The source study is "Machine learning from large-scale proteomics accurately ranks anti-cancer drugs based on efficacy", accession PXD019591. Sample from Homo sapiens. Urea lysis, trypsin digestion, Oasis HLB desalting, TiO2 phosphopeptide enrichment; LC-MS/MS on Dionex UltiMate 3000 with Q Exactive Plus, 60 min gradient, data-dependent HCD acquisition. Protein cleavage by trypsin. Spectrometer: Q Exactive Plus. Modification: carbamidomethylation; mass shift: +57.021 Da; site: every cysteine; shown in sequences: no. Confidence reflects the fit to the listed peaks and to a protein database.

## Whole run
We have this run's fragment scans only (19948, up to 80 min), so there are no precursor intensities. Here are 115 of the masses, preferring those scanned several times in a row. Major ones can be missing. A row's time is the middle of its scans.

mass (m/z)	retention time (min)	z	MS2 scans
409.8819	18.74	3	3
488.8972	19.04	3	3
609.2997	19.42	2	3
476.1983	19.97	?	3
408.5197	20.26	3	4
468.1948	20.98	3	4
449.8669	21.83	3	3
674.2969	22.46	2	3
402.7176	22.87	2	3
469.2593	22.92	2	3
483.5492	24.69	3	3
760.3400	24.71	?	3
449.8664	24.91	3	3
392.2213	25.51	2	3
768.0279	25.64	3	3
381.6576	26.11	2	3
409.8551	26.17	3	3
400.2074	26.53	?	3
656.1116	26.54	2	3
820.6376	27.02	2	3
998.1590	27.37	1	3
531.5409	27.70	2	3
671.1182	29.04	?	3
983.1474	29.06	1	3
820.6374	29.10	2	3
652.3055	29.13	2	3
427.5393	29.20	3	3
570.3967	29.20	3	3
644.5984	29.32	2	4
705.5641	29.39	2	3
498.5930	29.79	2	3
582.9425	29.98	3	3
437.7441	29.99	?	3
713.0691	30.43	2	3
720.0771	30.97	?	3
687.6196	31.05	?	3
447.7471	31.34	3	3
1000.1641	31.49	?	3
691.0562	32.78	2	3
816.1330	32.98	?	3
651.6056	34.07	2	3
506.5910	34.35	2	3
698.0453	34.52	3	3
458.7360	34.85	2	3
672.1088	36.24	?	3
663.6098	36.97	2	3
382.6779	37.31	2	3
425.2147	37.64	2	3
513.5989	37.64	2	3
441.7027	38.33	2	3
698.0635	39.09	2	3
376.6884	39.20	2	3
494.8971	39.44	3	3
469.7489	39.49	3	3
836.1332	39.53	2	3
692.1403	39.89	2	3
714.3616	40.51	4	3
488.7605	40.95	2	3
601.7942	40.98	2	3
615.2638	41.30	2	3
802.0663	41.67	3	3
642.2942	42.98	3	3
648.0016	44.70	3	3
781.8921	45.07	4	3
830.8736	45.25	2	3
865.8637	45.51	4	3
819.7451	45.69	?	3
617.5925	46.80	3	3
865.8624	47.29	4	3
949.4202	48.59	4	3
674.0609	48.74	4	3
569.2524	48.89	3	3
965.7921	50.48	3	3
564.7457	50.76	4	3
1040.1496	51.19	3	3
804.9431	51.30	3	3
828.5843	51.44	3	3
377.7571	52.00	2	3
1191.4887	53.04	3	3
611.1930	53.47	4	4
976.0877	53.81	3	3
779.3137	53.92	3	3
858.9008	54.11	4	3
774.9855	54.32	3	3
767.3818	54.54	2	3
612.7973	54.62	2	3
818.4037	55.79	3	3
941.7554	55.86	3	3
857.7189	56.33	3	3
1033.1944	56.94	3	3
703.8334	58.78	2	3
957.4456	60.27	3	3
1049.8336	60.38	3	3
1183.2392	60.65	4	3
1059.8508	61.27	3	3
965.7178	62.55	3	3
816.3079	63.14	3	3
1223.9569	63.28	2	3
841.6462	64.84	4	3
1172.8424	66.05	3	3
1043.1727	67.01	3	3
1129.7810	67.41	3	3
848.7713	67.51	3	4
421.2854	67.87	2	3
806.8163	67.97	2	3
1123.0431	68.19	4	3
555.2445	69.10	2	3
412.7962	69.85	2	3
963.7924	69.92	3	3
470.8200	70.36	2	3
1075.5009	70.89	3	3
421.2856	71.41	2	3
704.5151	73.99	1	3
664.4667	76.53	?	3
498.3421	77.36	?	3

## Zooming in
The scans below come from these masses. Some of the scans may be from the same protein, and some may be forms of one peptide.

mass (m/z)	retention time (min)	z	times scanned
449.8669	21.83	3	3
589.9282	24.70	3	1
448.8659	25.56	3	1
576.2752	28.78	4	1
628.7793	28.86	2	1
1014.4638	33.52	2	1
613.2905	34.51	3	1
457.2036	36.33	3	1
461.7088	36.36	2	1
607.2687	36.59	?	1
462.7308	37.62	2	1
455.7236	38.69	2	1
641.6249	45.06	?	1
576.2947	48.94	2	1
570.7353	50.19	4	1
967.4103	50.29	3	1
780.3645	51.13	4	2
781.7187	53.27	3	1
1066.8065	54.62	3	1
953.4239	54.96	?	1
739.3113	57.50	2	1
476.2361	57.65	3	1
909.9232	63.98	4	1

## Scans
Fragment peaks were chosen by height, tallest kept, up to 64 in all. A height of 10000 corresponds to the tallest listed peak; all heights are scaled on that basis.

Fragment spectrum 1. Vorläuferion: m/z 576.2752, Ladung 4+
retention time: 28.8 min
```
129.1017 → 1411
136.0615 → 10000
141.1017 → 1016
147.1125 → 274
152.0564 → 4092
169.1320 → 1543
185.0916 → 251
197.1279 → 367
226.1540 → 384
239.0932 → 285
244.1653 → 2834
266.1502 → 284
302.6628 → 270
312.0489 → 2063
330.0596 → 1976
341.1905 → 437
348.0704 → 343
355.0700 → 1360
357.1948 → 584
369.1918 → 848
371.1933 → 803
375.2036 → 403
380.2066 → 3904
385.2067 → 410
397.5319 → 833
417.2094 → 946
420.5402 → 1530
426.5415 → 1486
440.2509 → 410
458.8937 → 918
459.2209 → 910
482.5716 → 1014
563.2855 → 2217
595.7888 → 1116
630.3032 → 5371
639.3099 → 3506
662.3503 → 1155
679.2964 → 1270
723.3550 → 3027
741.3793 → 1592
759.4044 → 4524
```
Fragment assignments: y1-H2O = 129.1017; y1 = 147.1125; int. PV-CO = 169.1320; b2 = 185.0916; int. PV = 197.1279; y2-H2O = 226.1540; y2 = 244.1653; int. PAP = 266.1502; b6-H3PO4 2+ = 302.6628; b3 = 341.1905; y3-H2O = 357.1948; b7-H3PO4 2+ = 371.1933; y3 = 375.2036; y7 2+ = 380.2066; int. PVST = 385.2067; y4-NH3 = 459.2209; y5 = 563.2855; b12-H3PO4 2+ = 595.7888; b13-H3PO4 2+ = 639.3099; y6 = 662.3503; b13-H2O 2+ = 679.2964; b15-H3PO4 2+ = 723.3550; b7-H3PO4 = 741.3793; y7 = 759.4044
Peptide candidates:
- PSRPPS(ph)HPSAHGSPAPVSTMPK, probability 0.95

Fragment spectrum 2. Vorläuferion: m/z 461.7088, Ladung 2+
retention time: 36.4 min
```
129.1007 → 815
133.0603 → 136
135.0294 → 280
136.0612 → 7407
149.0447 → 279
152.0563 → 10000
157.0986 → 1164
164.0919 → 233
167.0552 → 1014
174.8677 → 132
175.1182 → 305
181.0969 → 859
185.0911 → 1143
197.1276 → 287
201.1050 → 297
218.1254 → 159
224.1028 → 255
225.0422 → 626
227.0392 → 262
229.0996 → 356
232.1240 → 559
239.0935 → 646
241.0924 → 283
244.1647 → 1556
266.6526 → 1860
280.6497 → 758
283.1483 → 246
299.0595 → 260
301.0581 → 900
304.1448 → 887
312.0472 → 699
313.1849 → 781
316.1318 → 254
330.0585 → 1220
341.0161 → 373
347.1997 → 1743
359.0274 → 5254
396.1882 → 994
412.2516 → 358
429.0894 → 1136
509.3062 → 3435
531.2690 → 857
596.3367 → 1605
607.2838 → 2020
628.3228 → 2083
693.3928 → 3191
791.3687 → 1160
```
Fragment assignments: y1-H2O = 129.1007; a2 = 201.1050; b2 = 229.0996; y2 = 244.1647; y5 2+ = 304.1448; y3-H3PO4 = 313.1849; b3 = 316.1318; y7-H3PO4 2+ = 347.1997; y7 2+ = 396.1882; y4-H3PO4 = 412.2516; y5-H3PO4 = 509.3062; y6-H3PO4 = 596.3367; y5 = 607.2838; y7-H3PO4 = 693.3928; y7 = 791.3687
Peptide candidates:
- MPSPVS(ph)PK, probability 0.99

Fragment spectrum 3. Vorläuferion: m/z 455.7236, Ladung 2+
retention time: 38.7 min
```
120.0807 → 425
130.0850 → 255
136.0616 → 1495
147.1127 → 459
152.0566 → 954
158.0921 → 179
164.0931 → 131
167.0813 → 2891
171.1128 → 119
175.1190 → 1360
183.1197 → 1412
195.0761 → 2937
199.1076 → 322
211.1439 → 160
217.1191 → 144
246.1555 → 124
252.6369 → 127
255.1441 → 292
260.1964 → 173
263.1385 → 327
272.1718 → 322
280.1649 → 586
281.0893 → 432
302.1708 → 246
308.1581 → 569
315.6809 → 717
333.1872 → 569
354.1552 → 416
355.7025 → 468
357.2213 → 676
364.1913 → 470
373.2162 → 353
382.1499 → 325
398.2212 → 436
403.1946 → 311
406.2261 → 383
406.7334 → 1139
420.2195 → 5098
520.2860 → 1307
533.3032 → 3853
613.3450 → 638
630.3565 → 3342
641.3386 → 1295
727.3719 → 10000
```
Fragment assignments: y1-NH3 = 158.0921; y1 = 175.1190; y2 = 246.1555; b3-H3PO4 = 280.1649; b2 = 281.0893; y6 2+ = 315.6809; y3 = 333.1872; y4-NH3 = 403.1946; p-H3PO4 2+ = 406.7334; y4 = 420.2195; y5 = 533.3032; y6 = 630.3565
Peptide candidates:
- LS(ph)PLSSAR, probability 0.99

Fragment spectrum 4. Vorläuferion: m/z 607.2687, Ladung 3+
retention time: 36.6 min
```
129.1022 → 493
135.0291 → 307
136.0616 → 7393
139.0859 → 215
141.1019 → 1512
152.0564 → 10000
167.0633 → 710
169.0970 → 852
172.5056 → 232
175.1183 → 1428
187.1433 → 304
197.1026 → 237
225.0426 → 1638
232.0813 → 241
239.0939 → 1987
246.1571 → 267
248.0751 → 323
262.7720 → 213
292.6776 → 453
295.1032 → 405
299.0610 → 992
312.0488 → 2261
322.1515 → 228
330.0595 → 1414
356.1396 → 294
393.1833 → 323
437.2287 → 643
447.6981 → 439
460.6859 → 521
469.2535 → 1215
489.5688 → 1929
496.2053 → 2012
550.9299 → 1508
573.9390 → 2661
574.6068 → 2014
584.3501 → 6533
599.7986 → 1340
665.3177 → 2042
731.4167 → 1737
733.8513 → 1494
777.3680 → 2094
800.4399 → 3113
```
Fragment assignments: a2 = 141.1019; b2 = 169.0970; y1 = 175.1183; y2 = 246.1571; y5 2+ = 292.6776; int. PSH = 322.1515; int. SHM = 356.1396; b4 = 393.1833; y8-H3PO4 2+ = 469.2535; b10-H3PO4 2+ = 496.2053; p-H3PO4 3+ = 574.6068; y5 = 584.3501; y11-H3PO4 2+ = 599.7986; y12-H3PO4 2+ = 665.3177; y6 = 731.4167; y13-H3PO4 2+ = 733.8513; y14-H3PO4 2+ = 777.3680; y7-H3PO4 = 800.4399
Peptide candidates:
- APSHMSSSHS(ph)FPQLAR, probability 0.95

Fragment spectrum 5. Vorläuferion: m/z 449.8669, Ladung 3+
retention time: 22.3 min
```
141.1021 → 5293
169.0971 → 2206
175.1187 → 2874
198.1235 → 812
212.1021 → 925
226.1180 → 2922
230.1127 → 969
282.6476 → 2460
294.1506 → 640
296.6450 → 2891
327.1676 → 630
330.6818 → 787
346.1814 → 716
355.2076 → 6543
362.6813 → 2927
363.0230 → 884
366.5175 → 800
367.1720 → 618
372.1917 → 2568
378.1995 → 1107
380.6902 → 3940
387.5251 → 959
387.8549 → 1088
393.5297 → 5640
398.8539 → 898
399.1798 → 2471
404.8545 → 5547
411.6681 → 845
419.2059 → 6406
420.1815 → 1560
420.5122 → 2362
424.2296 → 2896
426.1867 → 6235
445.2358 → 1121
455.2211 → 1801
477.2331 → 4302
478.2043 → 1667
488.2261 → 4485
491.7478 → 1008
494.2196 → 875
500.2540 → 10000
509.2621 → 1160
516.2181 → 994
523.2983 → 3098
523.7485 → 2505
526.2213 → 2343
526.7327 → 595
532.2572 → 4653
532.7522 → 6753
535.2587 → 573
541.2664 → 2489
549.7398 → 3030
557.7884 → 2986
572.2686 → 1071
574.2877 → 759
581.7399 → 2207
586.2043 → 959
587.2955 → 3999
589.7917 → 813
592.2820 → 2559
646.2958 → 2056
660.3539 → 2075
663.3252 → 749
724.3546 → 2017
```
Fragment assignments: a2 = 141.1021; b2 = 169.0971; y1 = 175.1187; y5-H3PO4 2+ = 294.1506; int. PQT = 327.1676; y3-CH4SO = 355.2076; y6-H3PO4 2+ = 362.6813; int. TQH = 367.1720; y6 2+ = 411.6681; y3 = 419.2059; y10 3+ = 426.1867; int. PQTQ = 455.2211; y8-H3PO4 2+ = 477.2331; y4-H3PO4 = 488.2261; y8-CH4SO 2+ = 494.2196; y8 2+ = 526.2213; y9-H3PO4 2+ = 541.2664; y9-NH3 2+ = 581.7399; y4 = 586.2043; y5-H3PO4 = 587.2955; y10-H3PO4 2+ = 589.7917; int. PQTQH = 592.2820; b6-NH3 = 646.2958; b6 = 663.3252; y6-H3PO4 = 724.3546
Peptide candidates:
- APQTQHVS(ph)PM(ox)R, probability 0.99

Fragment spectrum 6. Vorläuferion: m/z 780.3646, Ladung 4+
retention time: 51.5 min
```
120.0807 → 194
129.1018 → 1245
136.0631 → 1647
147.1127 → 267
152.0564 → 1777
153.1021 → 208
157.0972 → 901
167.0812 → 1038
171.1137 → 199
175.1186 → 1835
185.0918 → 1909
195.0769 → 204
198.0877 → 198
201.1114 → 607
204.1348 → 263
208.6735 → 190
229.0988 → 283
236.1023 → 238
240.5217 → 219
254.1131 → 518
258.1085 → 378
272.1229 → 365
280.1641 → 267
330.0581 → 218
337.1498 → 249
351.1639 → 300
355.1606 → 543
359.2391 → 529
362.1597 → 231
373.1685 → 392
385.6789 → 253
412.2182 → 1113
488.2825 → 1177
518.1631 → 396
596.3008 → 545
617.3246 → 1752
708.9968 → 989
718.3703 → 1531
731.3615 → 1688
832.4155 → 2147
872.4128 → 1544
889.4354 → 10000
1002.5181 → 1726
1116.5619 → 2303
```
Fragment assignments: int. LG = 171.1137; y1 = 175.1186; b3-NH3 2+ = 185.0918; int. PM = 229.0988; int. PSS-H2O = 254.1131; b2 = 258.1085; int. PSS = 272.1229; y3 = 359.2391; int. PSST = 373.1685; int. PSLN = 412.2182; y4 = 488.2825; y5 = 617.3246; y6 = 718.3703; y7 = 832.4155; y8-NH3 = 872.4128; y8 = 889.4354; y9 = 1002.5181; y10 = 1116.5619
Peptide candidates:
- QEKPSSPSPMPSSTPS(ph)PSLNLGNTEEAIR, probability 0.25
- QEKPSS(ph)PSPMPSSTPSPSLNLGNTEEAIR, probability 0.15
- QEKPSSPS(ph)PMPSSTPSPSLNLGNTEEAIR, probability 0.15
- QEKPSSPSPMPSST(ph)PSPSLNLGNTEEAIR, probability 0.15
Same sequence; the site is what is uncertain.

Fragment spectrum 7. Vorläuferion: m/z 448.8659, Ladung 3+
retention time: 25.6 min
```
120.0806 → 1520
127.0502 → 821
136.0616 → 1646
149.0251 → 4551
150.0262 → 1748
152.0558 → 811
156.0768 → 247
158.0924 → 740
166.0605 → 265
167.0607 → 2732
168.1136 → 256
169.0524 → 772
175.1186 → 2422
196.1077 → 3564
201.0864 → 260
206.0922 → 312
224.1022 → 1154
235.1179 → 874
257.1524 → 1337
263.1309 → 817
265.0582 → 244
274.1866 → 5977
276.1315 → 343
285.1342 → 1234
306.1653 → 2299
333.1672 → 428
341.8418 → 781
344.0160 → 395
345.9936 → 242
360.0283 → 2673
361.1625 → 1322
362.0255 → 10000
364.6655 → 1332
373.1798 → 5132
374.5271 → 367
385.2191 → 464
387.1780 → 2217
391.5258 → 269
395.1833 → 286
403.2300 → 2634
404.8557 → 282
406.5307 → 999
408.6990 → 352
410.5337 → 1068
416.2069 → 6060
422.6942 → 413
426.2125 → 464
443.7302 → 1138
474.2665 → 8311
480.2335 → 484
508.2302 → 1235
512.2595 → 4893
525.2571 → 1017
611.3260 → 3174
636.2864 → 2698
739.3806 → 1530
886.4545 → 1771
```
Fragment assignments: imm. F = 120.0806; b2-H3PO4 = 127.0502; y1-NH3 = 158.0924; y1 = 175.1186; int. AE = 201.0864; b3-H3PO4 = 224.1022; int. PH = 235.1179; int. S(ph)P = 265.0582; y2 = 274.1866; int. FQ = 276.1315; int. HF = 285.1342; y5 2+ = 306.1653; y8 3+ = 341.8418; b4-H3PO4 = 361.1625; y3-H2O = 385.2191; b7-H3PO4 2+ = 387.1780; y3 = 403.2300; p-H3PO4 3+ = 416.2069; b8-H3PO4 2+ = 422.6942; y7 2+ = 443.7302; y4 = 474.2665; b5-H3PO4 = 508.2302; y8 2+ = 512.2595; y5 = 611.3260; b6-H3PO4 = 636.2864; y6 = 739.3806; y7 = 886.4545
Peptide candidates:
- GS(ph)PHFQHAEVR, probability 0.99

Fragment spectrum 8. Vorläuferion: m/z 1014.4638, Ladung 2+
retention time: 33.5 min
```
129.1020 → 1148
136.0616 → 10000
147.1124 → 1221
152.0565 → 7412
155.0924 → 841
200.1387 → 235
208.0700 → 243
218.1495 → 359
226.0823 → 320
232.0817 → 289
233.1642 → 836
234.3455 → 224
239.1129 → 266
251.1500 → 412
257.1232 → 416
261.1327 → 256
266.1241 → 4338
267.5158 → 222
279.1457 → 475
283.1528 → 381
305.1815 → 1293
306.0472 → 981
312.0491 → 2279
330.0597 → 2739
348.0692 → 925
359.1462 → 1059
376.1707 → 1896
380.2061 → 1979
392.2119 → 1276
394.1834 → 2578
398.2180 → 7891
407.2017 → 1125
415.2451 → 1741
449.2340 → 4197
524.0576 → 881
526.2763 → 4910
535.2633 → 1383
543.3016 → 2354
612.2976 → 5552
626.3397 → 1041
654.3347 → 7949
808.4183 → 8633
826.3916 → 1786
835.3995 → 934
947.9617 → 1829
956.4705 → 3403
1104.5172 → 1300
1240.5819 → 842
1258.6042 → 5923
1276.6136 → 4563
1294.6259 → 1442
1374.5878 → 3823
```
Fragment assignments: y1-H2O = 129.1020; y1 = 147.1124; y2-H2O = 200.1387; y2 = 218.1495; a2 = 233.1642; int. IH = 251.1500; int. QQ = 257.1232; int. HQ = 266.1241; y3 = 305.1815; b3-H2O = 380.2061; y4 = 392.2119; int. HQQ = 394.1834; b3 = 398.2180; y5 = 449.2340; b4 = 526.2763; y6 = 612.2976; a5 = 626.3397; b5 = 654.3347; y8 = 808.4183; y16-H3PO4 2+ = 835.3995; y13-H3PO4 = 1276.6136; y13 = 1374.5878
Peptide candidates:
- FIHQQPQSSS(ph)PVYGSSAK, probability 0.50
- FIHQQPQS(ph)SSPVYGSSAK, probability 0.25
- FIHQQPQSS(ph)SPVYGSSAK, probability 0.20
Same sequence; the site is what is uncertain.

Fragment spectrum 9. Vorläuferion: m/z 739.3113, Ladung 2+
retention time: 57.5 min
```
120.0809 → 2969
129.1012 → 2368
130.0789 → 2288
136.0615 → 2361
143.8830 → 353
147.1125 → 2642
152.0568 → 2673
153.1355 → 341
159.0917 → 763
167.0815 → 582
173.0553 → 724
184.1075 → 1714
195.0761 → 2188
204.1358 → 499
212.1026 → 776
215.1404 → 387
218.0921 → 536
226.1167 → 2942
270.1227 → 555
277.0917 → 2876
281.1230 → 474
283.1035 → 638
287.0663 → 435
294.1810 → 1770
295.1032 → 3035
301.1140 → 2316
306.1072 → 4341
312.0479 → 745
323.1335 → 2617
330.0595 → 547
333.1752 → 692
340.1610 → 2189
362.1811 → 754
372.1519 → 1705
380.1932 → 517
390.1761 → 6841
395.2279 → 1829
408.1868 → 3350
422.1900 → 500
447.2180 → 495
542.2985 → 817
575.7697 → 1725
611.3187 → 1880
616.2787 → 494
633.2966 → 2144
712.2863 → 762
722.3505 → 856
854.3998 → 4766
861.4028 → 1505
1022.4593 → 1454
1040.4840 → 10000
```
Fragment assignments: imm. F = 120.0809; y1-H2O = 129.1012; y1 = 147.1125; imm. W = 159.0917; a2 = 184.1075; b2-NH3 = 195.0761; b2 = 212.1026; int. PQ = 226.1167; y2 = 294.1810; b3-NH3 = 323.1335; b3 = 340.1610; y3 = 395.2279; y4 = 542.2985; y5-H3PO4 = 611.3187; y10-H3PO4 2+ = 633.2966; y7-H3PO4 = 854.3998; y8-H3PO4 = 1040.4840
Peptide candidates:
- NPQWNES(ph)FTFK, probability 0.99

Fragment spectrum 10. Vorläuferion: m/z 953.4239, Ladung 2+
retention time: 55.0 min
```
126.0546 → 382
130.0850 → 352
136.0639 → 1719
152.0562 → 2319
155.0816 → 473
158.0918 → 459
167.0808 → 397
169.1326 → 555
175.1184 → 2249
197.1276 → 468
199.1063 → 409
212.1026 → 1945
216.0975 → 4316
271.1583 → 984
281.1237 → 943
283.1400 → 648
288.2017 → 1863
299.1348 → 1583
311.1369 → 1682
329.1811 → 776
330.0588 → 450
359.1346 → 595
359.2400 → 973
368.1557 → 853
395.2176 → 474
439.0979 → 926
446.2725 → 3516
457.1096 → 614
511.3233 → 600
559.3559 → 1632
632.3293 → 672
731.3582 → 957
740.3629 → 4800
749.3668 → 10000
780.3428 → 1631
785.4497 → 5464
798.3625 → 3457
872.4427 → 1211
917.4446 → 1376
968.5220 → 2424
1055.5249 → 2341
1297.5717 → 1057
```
Fragment assignments: a2 = 155.0816; y1-NH3 = 158.0918; y1 = 175.1184; a3 = 212.1026; a4 = 283.1400; y2 = 288.2017; int. PGGS = 299.1348; b4 = 311.1369; y3 = 359.2400; y4 = 446.2725; y5 = 559.3559; y17-H3PO4 2+ = 749.3668; y7 = 785.4497; y17 2+ = 798.3625; y10-H3PO4 = 968.5220; y13 = 1297.5717
Peptide candidates:
- (pyro)-QAGAPGGSSGSGGS(ph)PELSALR, probability 0.85

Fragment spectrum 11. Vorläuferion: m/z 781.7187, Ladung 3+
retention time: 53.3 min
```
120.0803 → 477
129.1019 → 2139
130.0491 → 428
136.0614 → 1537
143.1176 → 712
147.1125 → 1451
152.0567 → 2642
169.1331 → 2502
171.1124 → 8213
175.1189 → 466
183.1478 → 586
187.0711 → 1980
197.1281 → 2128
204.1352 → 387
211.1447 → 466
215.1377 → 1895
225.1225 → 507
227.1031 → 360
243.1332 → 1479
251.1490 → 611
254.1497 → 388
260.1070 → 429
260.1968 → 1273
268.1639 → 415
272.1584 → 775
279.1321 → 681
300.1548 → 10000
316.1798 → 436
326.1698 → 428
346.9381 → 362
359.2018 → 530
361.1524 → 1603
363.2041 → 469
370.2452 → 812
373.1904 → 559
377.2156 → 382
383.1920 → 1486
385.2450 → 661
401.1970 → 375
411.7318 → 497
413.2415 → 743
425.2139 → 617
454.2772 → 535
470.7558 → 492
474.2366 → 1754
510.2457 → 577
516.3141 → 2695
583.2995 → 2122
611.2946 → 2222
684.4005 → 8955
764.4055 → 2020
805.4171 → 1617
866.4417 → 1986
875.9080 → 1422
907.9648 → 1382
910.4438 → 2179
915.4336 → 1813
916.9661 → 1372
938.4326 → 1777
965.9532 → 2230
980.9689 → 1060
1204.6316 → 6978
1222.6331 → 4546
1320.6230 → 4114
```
Fragment assignments: y1-H2O = 129.1019; a2 = 143.1176; y1 = 147.1125; int. PV-CO = 169.1331; b2 = 171.1124; int. GE = 187.0711; int. PV = 197.1281; int. LT = 215.1377; int. EL-H2O = 225.1225; int. EL = 243.1332; int. LH = 251.1490; int. MQ = 260.1070; y2 = 260.1968; int. PVA = 268.1639; a3 = 272.1584; b3 = 300.1548; int. TMQ = 361.1524; y3-H2O = 370.2452; int. MQL = 373.1904; y8-H3PO4 2+ = 377.2156; int. PVAD = 383.1920; a4 = 385.2450; b4 = 413.2415; int. PAGAQ = 425.2139; int. LTMQ = 474.2366; int. MQLH = 510.2457; y5 = 516.3141; y7 = 684.4005; y17-H3PO4 2+ = 866.4417; y17 2+ = 915.4336; y18-H3PO4 2+ = 916.9661; y9 = 938.4326; y18 2+ = 965.9532; y13-H3PO4 = 1222.6331; y13 = 1320.6230
Peptide candidates:
- LGELTMQLHPVADSS(ph)PAGAQIK, probability 0.90
- LGELTMQLHPVADS(ph)SPAGAQIK, probability 0.10
Same sequence; the site is what is uncertain.

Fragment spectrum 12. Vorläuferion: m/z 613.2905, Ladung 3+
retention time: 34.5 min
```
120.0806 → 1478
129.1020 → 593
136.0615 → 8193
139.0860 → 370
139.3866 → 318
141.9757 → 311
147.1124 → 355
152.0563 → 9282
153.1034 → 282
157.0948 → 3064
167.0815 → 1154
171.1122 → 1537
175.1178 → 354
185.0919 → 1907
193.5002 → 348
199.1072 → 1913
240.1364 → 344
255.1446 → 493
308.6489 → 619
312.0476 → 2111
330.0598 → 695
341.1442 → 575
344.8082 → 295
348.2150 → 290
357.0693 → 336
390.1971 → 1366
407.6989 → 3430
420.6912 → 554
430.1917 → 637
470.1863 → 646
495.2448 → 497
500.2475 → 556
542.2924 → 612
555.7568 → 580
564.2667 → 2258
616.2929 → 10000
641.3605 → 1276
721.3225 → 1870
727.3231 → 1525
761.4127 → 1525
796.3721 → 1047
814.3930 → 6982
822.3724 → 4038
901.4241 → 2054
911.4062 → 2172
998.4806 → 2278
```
Fragment assignments: y1-H2O = 129.1020; y1 = 147.1124; int. PS-CO = 157.0948; int. PS-H2O = 167.0815; int. TP-CO = 171.1122; int. PS = 185.0919; int. TP = 199.1072; b3-H3PO4 = 255.1446; y5 2+ = 308.6489; int. PEN = 341.1442; y3 = 390.1971; y7 2+ = 407.6989; b8 2+ = 420.6912; int. PENE = 470.1863; b6-H3PO4 = 542.2924; y5 = 616.2929; b7-H3PO4 = 641.3605; b7-H2O = 721.3225; y7 = 814.3930; b8-H2O = 822.3724; y8 = 901.4241; y9 = 998.4806
Peptide candidates:
- KGS(ph)LSSVTPSPTPENEK, probability 0.45
- KGSLS(ph)SVTPSPTPENEK, probability 0.40
- KGSLSS(ph)VTPSPTPENEK, probability 0.15
Same sequence; the site is what is uncertain.

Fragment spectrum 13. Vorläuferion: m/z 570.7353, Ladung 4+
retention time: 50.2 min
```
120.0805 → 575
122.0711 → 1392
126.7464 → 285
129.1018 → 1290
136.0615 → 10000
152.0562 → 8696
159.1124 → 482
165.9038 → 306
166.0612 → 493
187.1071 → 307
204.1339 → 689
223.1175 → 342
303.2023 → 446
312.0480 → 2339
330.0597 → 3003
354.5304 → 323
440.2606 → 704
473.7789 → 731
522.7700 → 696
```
Fragment assignments: no ion series assigned
Peptide candidates: unassigned

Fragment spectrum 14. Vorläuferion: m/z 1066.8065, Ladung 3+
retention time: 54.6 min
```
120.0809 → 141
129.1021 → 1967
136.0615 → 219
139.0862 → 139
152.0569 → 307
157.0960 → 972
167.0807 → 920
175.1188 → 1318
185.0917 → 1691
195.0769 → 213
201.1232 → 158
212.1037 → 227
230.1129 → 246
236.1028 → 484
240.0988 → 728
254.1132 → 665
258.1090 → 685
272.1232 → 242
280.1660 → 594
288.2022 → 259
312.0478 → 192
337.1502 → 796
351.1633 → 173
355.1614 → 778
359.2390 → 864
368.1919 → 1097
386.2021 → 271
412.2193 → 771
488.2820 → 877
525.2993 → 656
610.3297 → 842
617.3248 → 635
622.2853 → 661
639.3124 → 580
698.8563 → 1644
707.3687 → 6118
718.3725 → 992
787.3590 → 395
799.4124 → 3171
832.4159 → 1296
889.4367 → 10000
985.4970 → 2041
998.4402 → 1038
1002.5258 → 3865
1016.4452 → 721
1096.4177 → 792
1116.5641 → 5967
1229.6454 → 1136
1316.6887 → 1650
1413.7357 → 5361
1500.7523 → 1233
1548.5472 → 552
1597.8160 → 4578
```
Fragment assignments: y1 = 175.1188; b3-NH3 2+ = 185.0917; int. SL = 201.1232; a2 = 230.1129; b2-H2O = 240.0988; int. PSS-H2O = 254.1132; b2 = 258.1090; int. PSS = 272.1232; y2 = 288.2022; y3 = 359.2390; b3-H2O = 368.1919; b3 = 386.2021; int. PSLN = 412.2193; y4 = 488.2820; int. PSLNL = 525.2993; y5 = 617.3248; b6-H3PO4 = 639.3124; y13-NH3 2+ = 698.8563; y13 2+ = 707.3687; y6 = 718.3725; y15 2+ = 799.4124; y7 = 832.4159; y8 = 889.4367; y19 2+ = 985.4970; y9 = 1002.5258; y10 = 1116.5641; y11 = 1229.6454; y12 = 1316.6887; y13 = 1413.7357; y14 = 1500.7523; y15 = 1597.8160
Peptide candidates:
- QEKPSS(ph)PS(ph)PMPSSTPSPSLNLGNTEEAIR, probability 0.70
- QEKPS(ph)SPS(ph)PMPSSTPSPSLNLGNTEEAIR, probability 0.20
Same sequence; the site is what is uncertain.

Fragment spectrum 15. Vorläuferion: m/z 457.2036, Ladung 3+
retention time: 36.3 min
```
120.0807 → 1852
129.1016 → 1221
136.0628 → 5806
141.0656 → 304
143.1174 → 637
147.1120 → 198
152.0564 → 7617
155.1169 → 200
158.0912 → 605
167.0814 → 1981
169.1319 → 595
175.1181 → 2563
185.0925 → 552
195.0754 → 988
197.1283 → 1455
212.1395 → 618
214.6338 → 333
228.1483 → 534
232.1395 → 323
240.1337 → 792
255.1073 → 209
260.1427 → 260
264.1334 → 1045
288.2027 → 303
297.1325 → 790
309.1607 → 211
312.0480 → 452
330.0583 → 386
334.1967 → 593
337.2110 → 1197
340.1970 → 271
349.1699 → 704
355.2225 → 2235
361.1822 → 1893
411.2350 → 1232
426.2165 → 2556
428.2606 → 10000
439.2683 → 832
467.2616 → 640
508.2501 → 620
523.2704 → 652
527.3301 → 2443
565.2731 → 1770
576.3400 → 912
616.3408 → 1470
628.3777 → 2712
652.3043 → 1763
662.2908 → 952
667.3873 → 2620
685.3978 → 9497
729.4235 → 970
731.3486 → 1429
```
Fragment assignments: imm. F = 120.0807; y1-NH3 = 158.0912; y1 = 175.1181; b2 = 260.1427; y3 = 361.1822; b4-H3PO4 = 426.2165; y4 = 508.2501; b5-H3PO4 = 523.2704; y5 = 565.2731; y6 = 652.3043; y7-H2O = 731.3486
Peptide candidates:
- KMS(ph)PPPSGFGER, probability 0.98

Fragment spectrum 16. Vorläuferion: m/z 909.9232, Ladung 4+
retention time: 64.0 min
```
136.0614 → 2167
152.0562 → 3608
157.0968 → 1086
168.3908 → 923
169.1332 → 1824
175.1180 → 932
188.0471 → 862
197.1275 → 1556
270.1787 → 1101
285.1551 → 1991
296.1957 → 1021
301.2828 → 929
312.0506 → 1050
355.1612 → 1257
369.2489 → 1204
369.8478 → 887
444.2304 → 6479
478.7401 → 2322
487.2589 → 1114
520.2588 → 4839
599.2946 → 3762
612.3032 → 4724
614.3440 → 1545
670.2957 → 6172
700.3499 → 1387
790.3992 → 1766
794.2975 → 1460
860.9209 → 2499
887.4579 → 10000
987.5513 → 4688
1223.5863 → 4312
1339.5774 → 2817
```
Fragment assignments: b2 = 157.0968; int. PV-CO = 169.1332; y1 = 175.1180; int. PV = 197.1275; b3 = 270.1787; int. PVV = 296.1957; b4 = 369.2489; y9 2+ = 444.2304; y10-H3PO4 2+ = 478.7401; y13 2+ = 670.2957; b7 = 700.3499; y8 = 790.3992; y9 = 887.4579; y13 = 1339.5774
Peptide candidates:
- VGLVEDSPSTAGDGDDSPVVSLTVPSTS(ph)PPSSSGLSR, probability 0.85

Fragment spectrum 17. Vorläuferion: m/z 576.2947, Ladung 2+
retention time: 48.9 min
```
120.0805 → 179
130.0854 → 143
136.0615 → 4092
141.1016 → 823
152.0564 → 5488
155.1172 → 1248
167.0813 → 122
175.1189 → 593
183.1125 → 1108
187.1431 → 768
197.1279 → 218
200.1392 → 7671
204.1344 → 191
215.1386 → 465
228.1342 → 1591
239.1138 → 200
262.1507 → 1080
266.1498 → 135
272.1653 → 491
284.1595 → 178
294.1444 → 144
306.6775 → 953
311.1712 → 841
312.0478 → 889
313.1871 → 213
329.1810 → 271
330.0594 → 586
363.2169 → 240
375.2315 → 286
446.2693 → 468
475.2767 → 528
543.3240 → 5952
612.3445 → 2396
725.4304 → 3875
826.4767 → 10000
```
Fragment assignments: y1 = 175.1189; int. IT-CO = 187.1431; int. IT-H2O = 197.1279; a2 = 200.1392; int. IT = 215.1386; b2 = 228.1342; y2 = 262.1507; y5 2+ = 272.1653; y6-H3PO4 2+ = 306.6775; b3-H2O = 311.1712; b3 = 329.1810; y7-H3PO4 2+ = 363.2169; y3 = 375.2315; y4 = 446.2693; y5 = 543.3240; y6-H3PO4 = 612.3445; y7-H3PO4 = 725.4304; y8-H3PO4 = 826.4767
Peptide candidates:
- NITLS(ph)PAISR, probability 0.99

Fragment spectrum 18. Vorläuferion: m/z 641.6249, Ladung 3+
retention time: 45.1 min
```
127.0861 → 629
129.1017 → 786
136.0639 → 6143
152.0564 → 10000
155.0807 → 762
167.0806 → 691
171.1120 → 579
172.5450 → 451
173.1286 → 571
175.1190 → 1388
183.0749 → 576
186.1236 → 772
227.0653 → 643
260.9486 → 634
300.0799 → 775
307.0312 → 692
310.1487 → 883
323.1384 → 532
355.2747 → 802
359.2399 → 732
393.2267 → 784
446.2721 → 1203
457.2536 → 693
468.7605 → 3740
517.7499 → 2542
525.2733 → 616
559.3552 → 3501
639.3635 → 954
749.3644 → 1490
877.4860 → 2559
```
Against scan 10, the neutral mass is about 17.02 Da heavier. Recurring here: scan 10's y1, y3, y4 and y5.
Fragment assignments: y1 = 175.1190; b2-NH3 = 183.0749; b4-H2O = 310.1487; y3 = 359.2399; y7 2+ = 393.2267; y4 = 446.2721; y5 = 559.3552; y17-H3PO4 2+ = 749.3644
Peptide candidates:
- QAGAPGGSSGSGGS(ph)PELSALR, probability 0.55
- QAGAPGGSSGS(ph)GGSPELSALR, probability 0.10
- QAGAPGGS(ph)SGSGGSPELSALR, probability 0.10
- QAGAPGGSS(ph)GSGGSPELSALR, probability 0.10
Same sequence; the site is what is uncertain.

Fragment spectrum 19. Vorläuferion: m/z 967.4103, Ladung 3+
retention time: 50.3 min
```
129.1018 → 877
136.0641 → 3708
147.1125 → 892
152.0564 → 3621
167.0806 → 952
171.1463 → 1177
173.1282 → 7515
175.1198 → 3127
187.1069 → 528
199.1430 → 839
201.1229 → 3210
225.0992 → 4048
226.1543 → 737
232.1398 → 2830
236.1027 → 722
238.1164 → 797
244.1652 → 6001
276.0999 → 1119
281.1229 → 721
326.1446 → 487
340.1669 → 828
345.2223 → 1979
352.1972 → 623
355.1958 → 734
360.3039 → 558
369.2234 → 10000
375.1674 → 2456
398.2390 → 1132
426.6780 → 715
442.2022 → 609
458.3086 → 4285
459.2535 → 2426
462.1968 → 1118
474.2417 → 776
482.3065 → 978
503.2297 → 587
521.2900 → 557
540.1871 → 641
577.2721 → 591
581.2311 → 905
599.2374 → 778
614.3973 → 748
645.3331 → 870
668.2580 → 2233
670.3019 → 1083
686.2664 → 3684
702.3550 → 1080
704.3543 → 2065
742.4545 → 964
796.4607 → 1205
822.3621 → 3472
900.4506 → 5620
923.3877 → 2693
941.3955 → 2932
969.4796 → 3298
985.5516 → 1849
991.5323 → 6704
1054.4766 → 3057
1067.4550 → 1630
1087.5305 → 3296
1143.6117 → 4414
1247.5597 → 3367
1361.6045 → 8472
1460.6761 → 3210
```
Fragment assignments: y1-H2O = 129.1018; y1 = 147.1125; b2 = 225.0992; y2-H2O = 226.1543; y2 = 244.1652; int. PNN = 326.1446; y3-NH3 = 355.1958; b9-H2O 2+ = 426.6780; y4 = 459.2535; b10-H2O 2+ = 462.1968; b6-H2O = 581.2311; b6 = 599.2374; y5 = 645.3331; b7-H2O = 668.2580; b7 = 686.2664; y6 = 702.3550; y13-H3PO4 2+ = 704.3543; y8 = 900.4506; b10-H2O = 923.3877; b10 = 941.3955; y9-H3PO4 = 969.4796; b11 = 1054.4766; y9 = 1067.4550
Peptide candidates:
- SHSESASPSALSSS(ph)PNNLS(ph)PTGWSQPK, probability 0.60
- SHSESASPSALSS(ph)SPNNLS(ph)PTGWSQPK, probability 0.20
- SHSESASPSALS(ph)SSPNNLS(ph)PTGWSQPK, probability 0.15
Same sequence; the site is what is uncertain.

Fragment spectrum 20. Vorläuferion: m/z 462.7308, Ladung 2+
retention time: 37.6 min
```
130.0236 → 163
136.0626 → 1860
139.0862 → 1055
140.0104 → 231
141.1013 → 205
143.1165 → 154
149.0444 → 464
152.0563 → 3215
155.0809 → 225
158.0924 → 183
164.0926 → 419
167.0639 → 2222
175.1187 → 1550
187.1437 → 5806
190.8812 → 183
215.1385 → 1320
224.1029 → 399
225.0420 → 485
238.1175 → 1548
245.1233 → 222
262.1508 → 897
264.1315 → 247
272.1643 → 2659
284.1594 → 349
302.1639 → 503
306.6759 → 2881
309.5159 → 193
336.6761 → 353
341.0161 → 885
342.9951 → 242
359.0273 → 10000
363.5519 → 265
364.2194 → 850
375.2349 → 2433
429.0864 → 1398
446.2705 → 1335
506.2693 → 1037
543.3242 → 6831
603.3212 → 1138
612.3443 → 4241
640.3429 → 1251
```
Compared with scan 17, the neutral mass is about 227.13 Da lighter. The peaks in common include scan 17's y1, y2, y3, y4, y5 and y5 2+.
Fragment assignments: y1-NH3 = 158.0924; y1 = 175.1187; a2 = 187.1437; b2 = 215.1385; y2-NH3 = 245.1233; y2 = 262.1508; y5 2+ = 272.1643; b3-H3PO4 = 284.1594; y6-H3PO4 2+ = 306.6759; y3 = 375.2349; y4 = 446.2705; y5 = 543.3242; y6-H3PO4 = 612.3443
Peptide candidates:
- TLS(ph)PAISR, probability 0.99

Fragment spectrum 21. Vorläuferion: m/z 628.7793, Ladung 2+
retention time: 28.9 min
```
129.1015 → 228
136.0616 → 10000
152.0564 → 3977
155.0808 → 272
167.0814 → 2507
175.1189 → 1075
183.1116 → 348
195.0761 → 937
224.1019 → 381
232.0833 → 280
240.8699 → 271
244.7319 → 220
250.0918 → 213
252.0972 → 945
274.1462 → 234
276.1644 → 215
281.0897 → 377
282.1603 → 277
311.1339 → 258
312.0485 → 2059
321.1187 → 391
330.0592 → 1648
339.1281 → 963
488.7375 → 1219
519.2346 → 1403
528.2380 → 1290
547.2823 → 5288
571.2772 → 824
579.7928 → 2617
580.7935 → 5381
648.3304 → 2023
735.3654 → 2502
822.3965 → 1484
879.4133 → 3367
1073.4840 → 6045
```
Fragment assignments: y1 = 175.1189; b2-H3PO4 = 183.1116; y2 = 276.1644; b2 = 281.0897; y10 2+ = 488.7375; y5 = 547.2823; p-H3PO4 2+ = 579.7928; y6 = 648.3304; y7 = 735.3654; y8 = 822.3965; y9 = 879.4133
Peptide candidates:
- IS(ph)PGSSTPSSTR, probability 0.99

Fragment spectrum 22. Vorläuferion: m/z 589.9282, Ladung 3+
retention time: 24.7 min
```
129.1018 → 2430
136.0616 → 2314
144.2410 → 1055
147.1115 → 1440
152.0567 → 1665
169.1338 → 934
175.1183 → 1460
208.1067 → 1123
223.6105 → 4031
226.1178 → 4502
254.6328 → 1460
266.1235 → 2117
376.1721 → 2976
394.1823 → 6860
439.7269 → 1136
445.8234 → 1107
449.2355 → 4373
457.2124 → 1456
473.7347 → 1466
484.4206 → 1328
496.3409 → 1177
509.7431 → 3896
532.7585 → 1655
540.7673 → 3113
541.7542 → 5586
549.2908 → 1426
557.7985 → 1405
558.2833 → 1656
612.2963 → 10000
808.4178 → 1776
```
Fragment assignments: y1-H2O = 129.1018; y1 = 147.1115; b2 = 266.1235; b3-H2O = 376.1721; b3 = 394.1823; y5 = 449.2355; y6 = 612.2963; y8 = 808.4178
Peptide candidates:
- HQQPQSSS(ph)PVYGSSAK, probability 0.50
- HQQPQS(ph)SSPVYGSSAK, probability 0.20
- HQQPQSS(ph)SPVYGSSAK, probability 0.15
Same sequence; the site is what is uncertain.

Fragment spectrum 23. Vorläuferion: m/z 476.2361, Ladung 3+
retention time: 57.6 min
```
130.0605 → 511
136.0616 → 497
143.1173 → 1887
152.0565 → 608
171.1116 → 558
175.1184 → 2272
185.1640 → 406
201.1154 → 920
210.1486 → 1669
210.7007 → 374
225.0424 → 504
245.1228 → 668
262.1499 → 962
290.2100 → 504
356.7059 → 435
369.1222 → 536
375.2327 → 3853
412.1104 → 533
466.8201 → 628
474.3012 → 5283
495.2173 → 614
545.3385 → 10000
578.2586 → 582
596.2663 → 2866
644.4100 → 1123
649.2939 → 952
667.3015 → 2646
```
Fragment assignments: int. AV-CO = 143.1173; int. AV = 171.1116; y1 = 175.1184; y2-NH3 = 245.1228; y2 = 262.1499; y3 = 375.2327; y4 = 474.3012; y5 = 545.3385; y6 = 644.4100
Peptide candidates:
- TS(ph)SLDGAAVAVLSR, probability 0.40
- TSS(ph)LDGAAVAVLSR, probability 0.35
- T(ph)SSLDGAAVAVLSR, probability 0.15
Same sequence; the site is what is uncertain.

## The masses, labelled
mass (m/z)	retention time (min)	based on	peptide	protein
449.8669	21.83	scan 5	APQTQHVS(ph)PM(ox)R	EEF1D
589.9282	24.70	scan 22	HQQPQSSS(ph)PVYGSSAK (site uncertain)	PXN
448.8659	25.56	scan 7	GS(ph)PHFQHAEVR	AMOTL2
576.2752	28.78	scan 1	PSRPPS(ph)HPSAHGSPAPVSTMPK	ATXN2
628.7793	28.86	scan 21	IS(ph)PGSSTPSSTR	RPRD2
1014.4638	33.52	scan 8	FIHQQPQSSS(ph)PVYGSSAK (site uncertain)	PXN
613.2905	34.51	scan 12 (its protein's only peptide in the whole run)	KGS(ph)LSSVTPSPTPENEK (site uncertain)	APBB2 (rests on one peptide)
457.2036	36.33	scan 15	KMS(ph)PPPSGFGER	RAVER1
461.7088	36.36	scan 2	MPSPVS(ph)PK	AFF4
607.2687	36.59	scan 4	APSHMSSSHS(ph)FPQLAR	AMOTL2
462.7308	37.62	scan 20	TLS(ph)PAISR	FCHO2
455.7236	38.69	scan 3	LS(ph)PLSSAR	RAVER1
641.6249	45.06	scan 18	QAGAPGGSSGSGGS(ph)PELSALR (site uncertain)	AMOTL2
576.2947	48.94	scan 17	NITLS(ph)PAISR	FCHO2
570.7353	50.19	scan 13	unlabelled	-
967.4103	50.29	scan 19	SHSESASPSALSSS(ph)PNNLS(ph)PTGWSQPK (site uncertain)	RAF1
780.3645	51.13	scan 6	QEKPSSPSPMPSSTPS(ph)PSLNLGNTEEAIR (only a guess)	CAVIN2, if the peptide is right
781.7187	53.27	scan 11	LGELTMQLHPVADSS(ph)PAGAQIK (site uncertain)	a variant or close relative of BACC1
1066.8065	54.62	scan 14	QEKPSS(ph)PS(ph)PMPSSTPSPSLNLGNTEEAIR (site uncertain)	CAVIN2
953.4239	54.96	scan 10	(pyro)-QAGAPGGSSGSGGS(ph)PELSALR	AMOTL2
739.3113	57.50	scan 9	NPQWNES(ph)FTFK	PRKCA
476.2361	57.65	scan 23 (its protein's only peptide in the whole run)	TS(ph)SLDGAAVAVLSR (site uncertain)	ARHGAP22 (rests on one peptide)
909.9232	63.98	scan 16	VGLVEDSPSTAGDGDDSPVVSLTVPSTS(ph)PPSSSGLSR	PACS1

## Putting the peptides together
- Scans 3 and 15: 2 peptides of Isoform 2 of Ribonucleoprotein PTB-binding 1 (RAVER1, Q8IY67-2). These scans cover residues 566-573 and 615-626 of its 739 residues.
- Scans 4, 7, 10 and 18: 3 peptides of Angiomotin-like protein 2 (AMOTL2, Q9Y2J4). These scans cover residues 174-189, 235-245 and 527-547 of its 779 residues.
- Scans 8 and 22: 2 peptides of Paxillin (PXN, P49023). These scans cover residues 76-93 of its 591 residues.
- Scans 17 and 20: 2 peptides of F-BAR domain only protein 2 (FCHO2, Q0JRZ9). These scans cover residues 383-392 of its 810 residues.